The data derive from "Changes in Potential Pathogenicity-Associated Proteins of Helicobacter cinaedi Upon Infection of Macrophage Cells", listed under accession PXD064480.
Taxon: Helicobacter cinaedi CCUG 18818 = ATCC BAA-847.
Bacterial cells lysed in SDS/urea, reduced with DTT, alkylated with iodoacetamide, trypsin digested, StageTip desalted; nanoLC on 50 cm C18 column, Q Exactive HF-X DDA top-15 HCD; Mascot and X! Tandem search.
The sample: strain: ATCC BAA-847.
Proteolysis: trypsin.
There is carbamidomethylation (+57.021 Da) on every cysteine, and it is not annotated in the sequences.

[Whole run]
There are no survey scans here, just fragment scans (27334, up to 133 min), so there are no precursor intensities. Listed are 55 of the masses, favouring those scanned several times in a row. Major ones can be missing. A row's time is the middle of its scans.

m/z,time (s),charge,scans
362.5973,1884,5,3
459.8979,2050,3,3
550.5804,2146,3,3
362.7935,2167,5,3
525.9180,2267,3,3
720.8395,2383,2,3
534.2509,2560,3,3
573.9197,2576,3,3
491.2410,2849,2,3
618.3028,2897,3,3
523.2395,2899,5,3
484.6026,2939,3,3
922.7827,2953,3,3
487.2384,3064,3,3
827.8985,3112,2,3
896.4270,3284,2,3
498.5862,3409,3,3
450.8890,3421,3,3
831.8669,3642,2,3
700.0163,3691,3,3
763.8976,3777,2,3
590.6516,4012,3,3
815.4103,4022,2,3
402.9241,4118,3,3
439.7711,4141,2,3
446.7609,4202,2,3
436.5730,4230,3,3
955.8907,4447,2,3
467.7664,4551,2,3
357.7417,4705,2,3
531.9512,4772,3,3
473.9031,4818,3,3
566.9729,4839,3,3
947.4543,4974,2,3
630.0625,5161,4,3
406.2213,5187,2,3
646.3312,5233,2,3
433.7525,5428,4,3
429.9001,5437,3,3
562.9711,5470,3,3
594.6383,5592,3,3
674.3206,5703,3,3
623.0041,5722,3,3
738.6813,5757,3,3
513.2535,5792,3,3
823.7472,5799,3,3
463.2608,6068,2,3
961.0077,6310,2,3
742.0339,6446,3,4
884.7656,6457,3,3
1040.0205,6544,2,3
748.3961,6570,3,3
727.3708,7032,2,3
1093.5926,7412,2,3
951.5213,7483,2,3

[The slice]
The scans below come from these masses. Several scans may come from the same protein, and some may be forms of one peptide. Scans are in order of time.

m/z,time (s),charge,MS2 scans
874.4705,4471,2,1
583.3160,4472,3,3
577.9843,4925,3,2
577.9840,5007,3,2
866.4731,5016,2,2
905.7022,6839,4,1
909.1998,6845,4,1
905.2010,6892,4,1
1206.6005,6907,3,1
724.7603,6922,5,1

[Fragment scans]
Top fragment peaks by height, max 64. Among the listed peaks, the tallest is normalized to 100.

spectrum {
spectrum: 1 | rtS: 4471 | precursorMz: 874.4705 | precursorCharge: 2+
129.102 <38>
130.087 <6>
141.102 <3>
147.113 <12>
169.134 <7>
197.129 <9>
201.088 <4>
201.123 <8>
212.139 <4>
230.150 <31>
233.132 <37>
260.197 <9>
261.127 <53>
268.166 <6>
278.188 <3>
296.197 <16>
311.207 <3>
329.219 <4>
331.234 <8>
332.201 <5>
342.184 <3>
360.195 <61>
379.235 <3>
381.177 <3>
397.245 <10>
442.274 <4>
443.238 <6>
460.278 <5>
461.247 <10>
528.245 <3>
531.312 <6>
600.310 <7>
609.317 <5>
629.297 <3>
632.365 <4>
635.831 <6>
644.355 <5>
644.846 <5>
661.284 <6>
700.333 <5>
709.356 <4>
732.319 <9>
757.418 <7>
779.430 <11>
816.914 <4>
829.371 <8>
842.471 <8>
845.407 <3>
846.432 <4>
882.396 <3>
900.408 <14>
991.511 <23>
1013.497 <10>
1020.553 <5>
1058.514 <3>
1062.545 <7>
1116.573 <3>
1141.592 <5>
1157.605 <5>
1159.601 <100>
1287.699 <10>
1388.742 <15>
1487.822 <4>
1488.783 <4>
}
Proposed peptide: M[Oxidation]LVTKPAPDFTAEAIK
Estimated confidence: 0.99
Other contenders: none in contention
Peak assignments:
147.113: y1
260.197: y2
331.234: y3
460.278: y4
531.312: y5
632.365: y6
779.430: y7
991.511: y9
1062.545: y10
1159.601: y11
1287.699: y12
644.355: y12^2
1388.742: y13
1487.822: y14
261.127: b2
360.195: b3
461.247: b4
1116.573: b10
609.317: b11^2
709.356: b13^2
129.102: y1-18
130.087: y1-17
1141.592: y11-18
197.129: b2-64
296.197: b3-64
342.184: b3-18
397.245: b4-64
600.310: b11-18^2
635.831: b12-18^2
233.132: a2
332.201: a3
842.471: precursor-64^2
201.088: internal AE
201.123: internal VT
212.139: internal TK-18
230.150: internal TK
311.207: internal VTK-18
329.219: internal VTK
381.177: internal PAPD
528.245: internal PAPDF
629.297: internal PAPDFT
661.284: internal PDFTAE

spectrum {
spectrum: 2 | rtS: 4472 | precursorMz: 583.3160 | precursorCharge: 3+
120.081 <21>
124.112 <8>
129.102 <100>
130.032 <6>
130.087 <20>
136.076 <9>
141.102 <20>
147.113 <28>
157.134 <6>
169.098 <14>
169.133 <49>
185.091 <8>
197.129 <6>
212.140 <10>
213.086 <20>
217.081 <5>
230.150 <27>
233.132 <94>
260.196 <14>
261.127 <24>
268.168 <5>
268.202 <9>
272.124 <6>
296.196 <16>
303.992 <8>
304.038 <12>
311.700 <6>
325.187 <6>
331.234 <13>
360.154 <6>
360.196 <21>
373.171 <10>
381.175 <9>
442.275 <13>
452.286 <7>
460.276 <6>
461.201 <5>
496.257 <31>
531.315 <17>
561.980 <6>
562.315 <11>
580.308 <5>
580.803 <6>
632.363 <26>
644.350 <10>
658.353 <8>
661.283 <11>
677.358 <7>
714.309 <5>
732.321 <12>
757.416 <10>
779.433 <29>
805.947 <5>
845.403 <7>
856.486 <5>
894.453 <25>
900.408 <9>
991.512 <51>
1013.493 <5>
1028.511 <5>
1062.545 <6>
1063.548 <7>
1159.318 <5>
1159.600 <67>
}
The same neutral mass as scan 1, at another charge and at about the same time. Shared peaks include that scan's y4, y5, y6, y7, y9, y10, y11 and y12^2.
Proposed peptide: M[Oxidation]LVTKPAPDFTAEAIK
Estimated confidence: 0.99
Other contenders: none in contention
Peak assignments:
147.113: y1
260.196: y2
331.234: y3
460.276: y4
531.315: y5
632.363: y6
779.433: y7
894.453: y8
991.512: y9
496.257: y9^2
1062.545: y10
1159.600: y11
580.308: y11^2
644.350: y12^2
261.127: b2
360.196: b3
757.416: b7
129.102: y1-18
130.087: y1-17
197.129: b2-64
296.196: b3-64
233.132: a2
561.980: precursor-64^3
141.102: internal PA-28
169.098: internal PA
185.091: internal PD-28
212.140: internal TK-18
213.086: internal PD
230.150: internal TK
272.124: internal AEA
360.154: internal PDF
373.171: internal TAEA
381.175: internal PAPD
461.201: internal PDFT
661.283: internal PDFTAE
120.081: imm(F)
562.315: precursor-64^3+i
1063.548: y10+i

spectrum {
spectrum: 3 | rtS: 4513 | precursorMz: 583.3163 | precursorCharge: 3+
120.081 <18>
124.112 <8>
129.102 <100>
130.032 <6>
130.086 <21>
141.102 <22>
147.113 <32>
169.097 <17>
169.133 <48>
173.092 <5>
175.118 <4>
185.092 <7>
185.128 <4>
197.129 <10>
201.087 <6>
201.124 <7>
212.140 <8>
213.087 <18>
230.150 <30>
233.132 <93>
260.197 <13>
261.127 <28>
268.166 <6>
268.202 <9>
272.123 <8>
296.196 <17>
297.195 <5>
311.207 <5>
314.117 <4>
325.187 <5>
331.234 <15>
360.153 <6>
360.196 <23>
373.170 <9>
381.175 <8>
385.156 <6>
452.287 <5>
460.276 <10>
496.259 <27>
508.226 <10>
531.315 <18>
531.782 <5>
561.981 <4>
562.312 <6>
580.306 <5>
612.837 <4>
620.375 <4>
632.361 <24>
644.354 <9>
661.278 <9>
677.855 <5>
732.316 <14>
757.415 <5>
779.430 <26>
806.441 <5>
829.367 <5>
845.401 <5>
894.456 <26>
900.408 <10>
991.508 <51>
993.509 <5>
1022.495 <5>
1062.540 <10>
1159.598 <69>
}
The same neutral mass as scan 1, in a different charge state. The peaks in common include that scan's y4, y5, y6, y7, y9, y10, y11 and y12^2.
Proposed peptide: M[Oxidation]LVTKPAPDFTAEAIK
Estimated confidence: 0.99
Other contenders: none in contention
Peak assignments:
147.113: y1
260.197: y2
331.234: y3
460.276: y4
531.315: y5
632.361: y6
779.430: y7
894.456: y8
991.508: y9
496.259: y9^2
1062.540: y10
531.782: y10^2
1159.598: y11
580.306: y11^2
644.354: y12^2
261.127: b2
360.196: b3
129.102: y1-18
130.086: y1-17
197.129: b2-64
296.196: b3-64
233.132: a2
561.981: precursor-64^3
141.102: internal PA-28
169.097: internal PA
173.092: internal TA
185.092: internal PD-28
185.128: internal AI
201.087: internal AE
201.124: internal VT
212.140: internal TK-18
213.087: internal PD
230.150: internal TK
272.123: internal AEA
297.195: internal KPA
360.153: internal PDF
373.170: internal TAEA
381.175: internal PAPD
120.081: imm(F)
562.312: precursor-64^3+i

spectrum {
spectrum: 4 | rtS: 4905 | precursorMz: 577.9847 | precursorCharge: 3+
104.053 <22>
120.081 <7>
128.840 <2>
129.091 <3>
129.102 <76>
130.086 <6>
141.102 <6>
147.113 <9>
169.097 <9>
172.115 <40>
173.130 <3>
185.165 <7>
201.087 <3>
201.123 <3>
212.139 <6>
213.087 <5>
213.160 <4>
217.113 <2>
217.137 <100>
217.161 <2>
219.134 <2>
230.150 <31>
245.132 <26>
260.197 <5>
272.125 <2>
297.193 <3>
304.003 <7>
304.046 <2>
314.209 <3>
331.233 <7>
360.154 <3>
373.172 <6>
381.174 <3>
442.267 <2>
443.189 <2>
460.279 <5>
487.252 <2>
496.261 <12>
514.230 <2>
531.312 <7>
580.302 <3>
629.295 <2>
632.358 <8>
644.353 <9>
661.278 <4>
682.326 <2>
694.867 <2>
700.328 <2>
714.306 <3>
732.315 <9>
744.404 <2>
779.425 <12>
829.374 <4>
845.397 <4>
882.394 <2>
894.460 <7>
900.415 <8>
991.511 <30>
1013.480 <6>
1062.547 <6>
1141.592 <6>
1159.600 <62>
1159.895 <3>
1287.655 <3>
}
Relative to scan 2, the neutral mass is about 15.99 Da lighter. The peaks in common include that scan's y7, y8, y9, y9^2, y10, y11, y11^2 and y12^2. Shifted by that mass: scan 2's b2 to 245.132.
Proposed peptide: MLVTKPAPDFTAEAIK
Estimated confidence: 0.99
Other contenders: none in contention
Peak assignments:
147.113: y1
260.197: y2
331.233: y3
460.279: y4
531.312: y5
632.358: y6
779.425: y7
894.460: y8
991.511: y9
496.261: y9^2
1062.547: y10
1159.600: y11
580.302: y11^2
644.353: y12^2
694.867: y13^2
744.404: y14^2
245.132: b2
129.102: y1-18
130.086: y1-17
314.209: y3-17
442.267: y4-18
487.252: y9-18^2
1141.592: y11-18
217.137: a2
141.102: internal PA-28
169.097: internal PA
173.130: internal VT-28
185.165: internal LV-28
201.087: internal AE
201.123: internal VT
212.139: internal TK-18
213.087: internal PD
213.160: internal LV
230.150: internal TK
272.125: internal AEA
297.193: internal KPA
360.154: internal PDF
373.172: internal TAEA
381.174: internal PAPD
629.295: internal PAPDFT
104.053: imm(M)
120.081: imm(F)

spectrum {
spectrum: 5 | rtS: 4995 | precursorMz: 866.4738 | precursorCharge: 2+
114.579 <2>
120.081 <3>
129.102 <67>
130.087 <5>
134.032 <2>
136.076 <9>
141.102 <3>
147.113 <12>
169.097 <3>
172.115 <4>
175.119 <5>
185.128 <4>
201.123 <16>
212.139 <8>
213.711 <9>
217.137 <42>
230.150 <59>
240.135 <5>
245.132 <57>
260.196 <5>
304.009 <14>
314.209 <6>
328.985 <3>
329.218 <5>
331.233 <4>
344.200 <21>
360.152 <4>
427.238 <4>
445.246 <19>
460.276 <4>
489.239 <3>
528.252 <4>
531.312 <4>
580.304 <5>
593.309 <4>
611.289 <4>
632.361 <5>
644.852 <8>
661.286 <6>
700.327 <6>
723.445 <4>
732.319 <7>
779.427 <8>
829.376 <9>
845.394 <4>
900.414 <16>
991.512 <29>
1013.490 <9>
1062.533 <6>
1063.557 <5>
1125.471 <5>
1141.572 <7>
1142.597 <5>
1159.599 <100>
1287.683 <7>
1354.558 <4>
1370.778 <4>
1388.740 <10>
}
The same neutral mass as scan 4, at another charge, but 2 min later. Recurring here: that scan's y4, y5, y6, y7, y9, y10, y11 and y11^2.
Proposed peptide: MLVTKPAPDFTAEAIK
Estimated confidence: 0.99
Other contenders: none in contention
Peak assignments:
147.113: y1
260.196: y2
331.233: y3
460.276: y4
531.312: y5
632.361: y6
779.427: y7
991.512: y9
1062.533: y10
1159.599: y11
580.304: y11^2
1287.683: y12
1388.740: y13
245.132: b2
344.200: b3
445.246: b4
129.102: y1-18
130.087: y1-17
314.209: y3-17
1141.572: y11-18
427.238: b4-18
217.137: a2
141.102: internal PA-28
169.097: internal PA
185.128: internal AI
201.123: internal VT
212.139: internal TK-18
230.150: internal TK
329.218: internal VTK
360.152: internal PDF
661.286: internal PDFTAE
120.081: imm(F)

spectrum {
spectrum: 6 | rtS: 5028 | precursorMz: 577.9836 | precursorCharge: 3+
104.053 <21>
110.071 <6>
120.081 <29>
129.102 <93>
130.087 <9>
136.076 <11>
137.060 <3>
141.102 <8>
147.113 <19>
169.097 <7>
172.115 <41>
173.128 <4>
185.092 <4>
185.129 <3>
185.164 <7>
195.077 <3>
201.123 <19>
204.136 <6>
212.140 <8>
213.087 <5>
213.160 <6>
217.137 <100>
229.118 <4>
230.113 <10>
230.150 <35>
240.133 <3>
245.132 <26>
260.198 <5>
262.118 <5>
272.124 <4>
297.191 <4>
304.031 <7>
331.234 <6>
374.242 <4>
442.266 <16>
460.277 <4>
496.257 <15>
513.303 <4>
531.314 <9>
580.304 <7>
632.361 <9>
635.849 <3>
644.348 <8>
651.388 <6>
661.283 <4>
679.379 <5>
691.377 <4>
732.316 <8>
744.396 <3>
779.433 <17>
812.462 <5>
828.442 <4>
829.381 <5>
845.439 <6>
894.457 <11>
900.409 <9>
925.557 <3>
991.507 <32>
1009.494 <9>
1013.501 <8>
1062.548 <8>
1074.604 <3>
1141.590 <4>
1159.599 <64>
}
The same precursor as scan 4, but 2 min later. Shared peaks include scan 4's y7, y8, y9, y9^2, y10, y11, y11^2 and y12^2.
Proposed peptide: MLVTKPAPDFTAEAIK
Estimated confidence: 0.99
Other contenders: none in contention
Peak assignments:
147.113: y1
260.198: y2
331.234: y3
460.277: y4
531.314: y5
632.361: y6
779.433: y7
894.457: y8
991.507: y9
496.257: y9^2
1062.548: y10
1159.599: y11
580.304: y11^2
644.348: y12^2
245.132: b2
129.102: y1-18
130.087: y1-17
442.266: y4-18
513.303: y5-18
1141.590: y11-18
217.137: a2
141.102: internal PA-28
169.097: internal PA
173.128: internal VT-28
185.092: internal PD-28
185.129: internal AI
185.164: internal LV-28
201.123: internal VT
212.140: internal TK-18
213.087: internal PD
213.160: internal LV
230.150: internal TK
272.124: internal AEA
297.191: internal KPA
661.283: internal PDFTAE
104.053: imm(M)
120.081: imm(F)

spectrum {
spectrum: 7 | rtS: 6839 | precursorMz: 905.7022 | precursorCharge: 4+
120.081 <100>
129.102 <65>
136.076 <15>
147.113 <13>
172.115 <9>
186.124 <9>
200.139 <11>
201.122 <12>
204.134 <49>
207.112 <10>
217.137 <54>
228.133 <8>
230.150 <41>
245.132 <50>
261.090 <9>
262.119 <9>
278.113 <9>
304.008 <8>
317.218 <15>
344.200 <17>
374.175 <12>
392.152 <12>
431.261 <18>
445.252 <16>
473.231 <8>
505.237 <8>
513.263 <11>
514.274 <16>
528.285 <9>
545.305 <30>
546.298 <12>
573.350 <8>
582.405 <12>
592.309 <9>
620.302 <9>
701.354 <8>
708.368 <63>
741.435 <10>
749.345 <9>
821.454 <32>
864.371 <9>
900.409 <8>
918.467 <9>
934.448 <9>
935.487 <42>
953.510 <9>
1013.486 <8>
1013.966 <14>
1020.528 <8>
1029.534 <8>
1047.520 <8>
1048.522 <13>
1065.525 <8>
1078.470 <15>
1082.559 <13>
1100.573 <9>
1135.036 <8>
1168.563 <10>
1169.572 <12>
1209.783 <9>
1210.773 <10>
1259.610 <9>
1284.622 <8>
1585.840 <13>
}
Proposed peptide: MLVTKPAPDFTAEAIKADGTFEDSFNLYNNIGK as its M+2 isotope
Estimated confidence: 0.99
Other contenders: none in contention
Peak assignments:
147.113: y1
204.134: y2
317.218: y3
431.261: y4
545.305: y5
708.368: y6
821.454: y7
935.487: y8
1082.559: y9
1284.622: y11
1259.610: y23^2
245.132: b2
344.200: b3
445.252: b4
573.350: b5
741.435: b7
953.510: b9
1100.573: b10
701.354: b13^2
1585.840: b15
1029.534: b20^2
129.102: y1-18
186.124: y2-18
528.285: y5-17
918.467: y8-17
1065.525: y9-17
592.309: b11-18^2
1020.528: b20-18^2
217.137: a2
200.139: internal KA
201.122: internal VT
228.133: internal NL
230.150: internal TK
262.119: internal FN
278.113: internal YN
505.237: internal NLYN
120.081: imm(F)
136.076: imm(Y)

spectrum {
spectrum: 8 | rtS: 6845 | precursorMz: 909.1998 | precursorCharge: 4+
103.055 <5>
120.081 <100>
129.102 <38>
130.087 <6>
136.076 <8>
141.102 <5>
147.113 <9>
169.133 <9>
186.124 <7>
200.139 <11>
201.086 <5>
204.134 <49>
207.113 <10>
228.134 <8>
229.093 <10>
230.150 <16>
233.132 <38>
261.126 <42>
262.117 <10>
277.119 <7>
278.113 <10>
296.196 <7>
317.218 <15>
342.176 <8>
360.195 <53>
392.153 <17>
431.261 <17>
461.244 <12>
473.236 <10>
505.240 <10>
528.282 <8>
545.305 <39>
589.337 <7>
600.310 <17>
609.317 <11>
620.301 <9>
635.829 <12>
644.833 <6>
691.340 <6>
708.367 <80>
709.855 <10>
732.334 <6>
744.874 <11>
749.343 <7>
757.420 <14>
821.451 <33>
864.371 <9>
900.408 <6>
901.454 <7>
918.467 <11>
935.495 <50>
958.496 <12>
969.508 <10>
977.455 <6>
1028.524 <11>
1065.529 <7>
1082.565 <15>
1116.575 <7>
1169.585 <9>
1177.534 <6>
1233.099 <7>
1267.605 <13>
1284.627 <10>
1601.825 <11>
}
Against scan 3, the neutral mass is about 1885.84 Da heavier. The peaks in common include that scan's b2, b3 and y1.
Proposed peptide: M[Oxidation]LVTKPAPDFTAEAIKADGTFEDSFNLYNNIGK
Estimated confidence: 0.99
Other contenders: none in contention
Peak assignments:
147.113: y1
204.134: y2
317.218: y3
431.261: y4
545.305: y5
708.367: y6
821.451: y7
935.495: y8
1082.565: y9
1169.585: y10
1284.627: y11
261.126: b2
360.195: b3
461.244: b4
589.337: b5
757.420: b7
969.508: b9
1116.575: b10
609.317: b11^2
644.833: b12^2
744.874: b14^2
1601.825: b15
958.496: b18^2
1233.099: b23^2
129.102: y1-18
130.087: y1-17
186.124: y2-18
528.282: y5-17
691.340: y6-17
918.467: y8-17
1065.529: y9-17
1267.605: y11-17
296.196: b3-64
600.310: b11-18^2
635.829: b12-18^2
1028.524: b20-18^2
233.132: a2
200.139: internal KA
201.086: internal AE
228.134: internal NL
229.093: internal NN
230.150: internal TK
262.117: internal FN
277.119: internal FE
278.113: internal YN
342.176: internal NNI
505.240: internal NLYN
120.081: imm(F)
136.076: imm(Y)

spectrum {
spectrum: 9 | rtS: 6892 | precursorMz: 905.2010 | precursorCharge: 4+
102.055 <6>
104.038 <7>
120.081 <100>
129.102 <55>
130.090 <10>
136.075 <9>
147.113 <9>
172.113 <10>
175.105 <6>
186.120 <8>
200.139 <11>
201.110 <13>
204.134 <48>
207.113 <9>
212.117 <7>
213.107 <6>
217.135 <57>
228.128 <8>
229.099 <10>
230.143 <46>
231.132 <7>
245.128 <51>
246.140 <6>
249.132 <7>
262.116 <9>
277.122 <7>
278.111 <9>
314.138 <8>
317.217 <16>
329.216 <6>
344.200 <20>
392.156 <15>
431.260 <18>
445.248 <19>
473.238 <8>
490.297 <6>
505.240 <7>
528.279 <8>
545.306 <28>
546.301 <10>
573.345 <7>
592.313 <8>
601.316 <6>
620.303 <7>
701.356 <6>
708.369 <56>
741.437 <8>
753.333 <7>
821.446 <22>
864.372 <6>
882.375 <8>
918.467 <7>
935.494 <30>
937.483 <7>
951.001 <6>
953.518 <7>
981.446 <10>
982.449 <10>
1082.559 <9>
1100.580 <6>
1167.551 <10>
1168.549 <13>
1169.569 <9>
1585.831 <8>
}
Against scan 8, this peptide measures about 16.00 Da lighter. Recurring here: scan 8's y2, y3, y4, y5, y6, y7, y8 and y9. Moved by the same mass: that scan's b2 to 245.128, b3 to 344.200, b4 to 445.248, b5 to 573.345, b7 to 741.437.
Proposed peptide: MLVTKPAPDFTAEAIKADGTFEDSFNLYNNIGK
Estimated confidence: 0.99
Other contenders: none in contention
Peak assignments:
147.113: y1
204.134: y2
317.217: y3
431.260: y4
545.306: y5
708.369: y6
821.446: y7
935.494: y8
1082.559: y9
245.128: b2
344.200: b3
445.248: b4
573.345: b5
741.437: b7
953.518: b9
1100.580: b10
601.316: b11^2
701.356: b13^2
1585.831: b15
129.102: y1-18
528.279: y5-17
918.467: y8-17
592.313: b11-18^2
217.135: a2
200.139: internal KA
262.116: internal FN
329.216: internal VTK
392.156: internal YNN
505.240: internal NLYN
102.055: imm(E)
120.081: imm(F)
136.075: imm(Y)
Likely also present: GINDELSVVEGMQFDR (2+, m/z 904.93): y6 753.333, y7 882.375, y8 981.446, y10 1167.551

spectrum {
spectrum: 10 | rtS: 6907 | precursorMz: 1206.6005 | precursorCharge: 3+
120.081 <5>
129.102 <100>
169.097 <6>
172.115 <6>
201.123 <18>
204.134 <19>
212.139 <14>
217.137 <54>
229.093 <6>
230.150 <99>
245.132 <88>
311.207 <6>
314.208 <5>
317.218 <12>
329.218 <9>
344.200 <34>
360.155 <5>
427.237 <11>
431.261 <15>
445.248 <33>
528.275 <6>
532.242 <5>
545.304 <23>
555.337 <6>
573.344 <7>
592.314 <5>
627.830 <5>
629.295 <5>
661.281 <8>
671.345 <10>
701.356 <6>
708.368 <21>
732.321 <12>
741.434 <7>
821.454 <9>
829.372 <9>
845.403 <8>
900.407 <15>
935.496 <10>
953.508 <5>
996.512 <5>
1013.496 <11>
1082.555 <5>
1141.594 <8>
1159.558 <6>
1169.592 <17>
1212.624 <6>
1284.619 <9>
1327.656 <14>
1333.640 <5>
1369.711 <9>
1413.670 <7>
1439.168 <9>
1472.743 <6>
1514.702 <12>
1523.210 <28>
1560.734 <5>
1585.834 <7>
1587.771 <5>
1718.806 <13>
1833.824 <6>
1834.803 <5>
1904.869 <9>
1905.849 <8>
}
Same neutral mass as scan 9, in a different charge state and at about the same time. The peaks in common include scan 9's y2, y3, y4, y5, y6, y7, y8 and y9.
Proposed peptide: MLVTKPAPDFTAEAIKADGTFEDSFNLYNNIGK
Estimated confidence: 0.99
Other contenders: none in contention
Peak assignments:
204.134: y2
317.218: y3
431.261: y4
545.304: y5
708.368: y6
821.454: y7
935.496: y8
1082.555: y9
1169.592: y10
1284.619: y11
1413.670: y12
1560.734: y13
1718.806: y15
1833.824: y16
1904.869: y17
1439.168: y26^2
1523.210: y28^2
245.132: b2
344.200: b3
445.248: b4
573.344: b5
741.434: b7
953.508: b9
701.356: b13^2
1472.743: b14
1585.834: b15
129.102: y1-18
528.275: y5-17
1514.702: y28-17^2
427.237: b4-18
555.337: b5-18
592.314: b11-18^2
627.830: b12-18^2
1333.640: b25-17^2
217.137: a2
169.097: internal PA
201.123: internal VT
212.139: internal TK-18
229.093: internal NN
230.150: internal TK
311.207: internal VTK-18
314.208: internal LVT
329.218: internal VTK
360.155: internal PDF
532.242: internal PDFTA
629.295: internal PAPDFT
661.281: internal PDFTAE
120.081: imm(F)

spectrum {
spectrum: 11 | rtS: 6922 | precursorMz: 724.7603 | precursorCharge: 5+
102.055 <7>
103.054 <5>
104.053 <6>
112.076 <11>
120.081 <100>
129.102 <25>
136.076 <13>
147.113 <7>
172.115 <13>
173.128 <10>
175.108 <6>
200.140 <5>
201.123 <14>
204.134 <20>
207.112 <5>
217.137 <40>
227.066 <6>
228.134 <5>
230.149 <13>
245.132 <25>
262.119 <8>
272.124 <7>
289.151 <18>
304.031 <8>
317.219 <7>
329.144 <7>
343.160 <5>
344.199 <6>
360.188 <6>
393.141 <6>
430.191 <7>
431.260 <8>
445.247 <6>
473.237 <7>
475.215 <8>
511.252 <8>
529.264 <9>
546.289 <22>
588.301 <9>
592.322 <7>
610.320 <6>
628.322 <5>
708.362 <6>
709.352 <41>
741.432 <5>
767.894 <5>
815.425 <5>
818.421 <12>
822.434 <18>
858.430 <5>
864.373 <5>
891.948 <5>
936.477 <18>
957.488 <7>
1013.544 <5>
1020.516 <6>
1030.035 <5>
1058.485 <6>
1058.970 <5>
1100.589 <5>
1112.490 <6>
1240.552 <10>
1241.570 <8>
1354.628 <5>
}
Proposed peptide: MLVTKPAPDFTAEAIKADGTFEDSFNLYN[Deamidated]NIGK as its M+1 isotope
Estimated confidence: 0.80
Other contenders: MLVTKPAPDFTAEAIKADGTFEDSFNLYNN[Deamidated]IGK as its M+1 isotope (confidence 0.10)
Peak assignments (first sequence):
147.113: y1
204.134: y2
317.219: y3
431.260: y4
546.289: y5
709.352: y6
822.434: y7
936.477: y8
245.132: b2
344.199: b3
445.247: b4
741.432: b7
1100.589: b10
129.102: y1-18
529.264: y5-17
628.322: b12-17^2
217.137: a2
173.128: internal VT-28
200.140: internal KA
201.123: internal VT
228.134: internal NL
230.149: internal TK
262.119: internal FN
272.124: internal AEA
343.160: internal N[Deamidated]NI
393.141: internal YN[Deamidated]N
102.055: imm(E)
104.053: imm(M)
120.081: imm(F)
136.076: imm(Y)

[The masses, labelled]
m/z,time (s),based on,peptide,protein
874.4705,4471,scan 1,M[Oxidation]LVTKPAPDFTAEAIK,ahpC
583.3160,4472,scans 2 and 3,M[Oxidation]LVTKPAPDFTAEAIK,ahpC
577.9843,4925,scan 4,MLVTKPAPDFTAEAIK,ahpC
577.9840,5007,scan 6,MLVTKPAPDFTAEAIK,ahpC
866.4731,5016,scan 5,MLVTKPAPDFTAEAIK,ahpC
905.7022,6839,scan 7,MLVTKPAPDFTAEAIKADGTFEDSFNLYNNIGK as its M+2 isotope,ahpC
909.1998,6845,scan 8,M[Oxidation]LVTKPAPDFTAEAIKADGTFEDSFNLYNNIGK,ahpC
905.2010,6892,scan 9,MLVTKPAPDFTAEAIKADGTFEDSFNLYNNIGK,ahpC
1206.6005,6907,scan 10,MLVTKPAPDFTAEAIKADGTFEDSFNLYNNIGK,ahpC
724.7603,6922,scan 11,MLVTKPAPDFTAEAIKADGTFEDSFNLYN[Deamidated]NIGK as its M+1 isotope (uncertain),ahpC

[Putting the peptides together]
- Scans 1, 2, 3, 4, 5, 6, 7, 8, 9, 10 and 11: 2 peptides of 26 kDa antigen (ahpC, A0AAI8QGK0). These scans cover residues 1-33 of its 198 residues.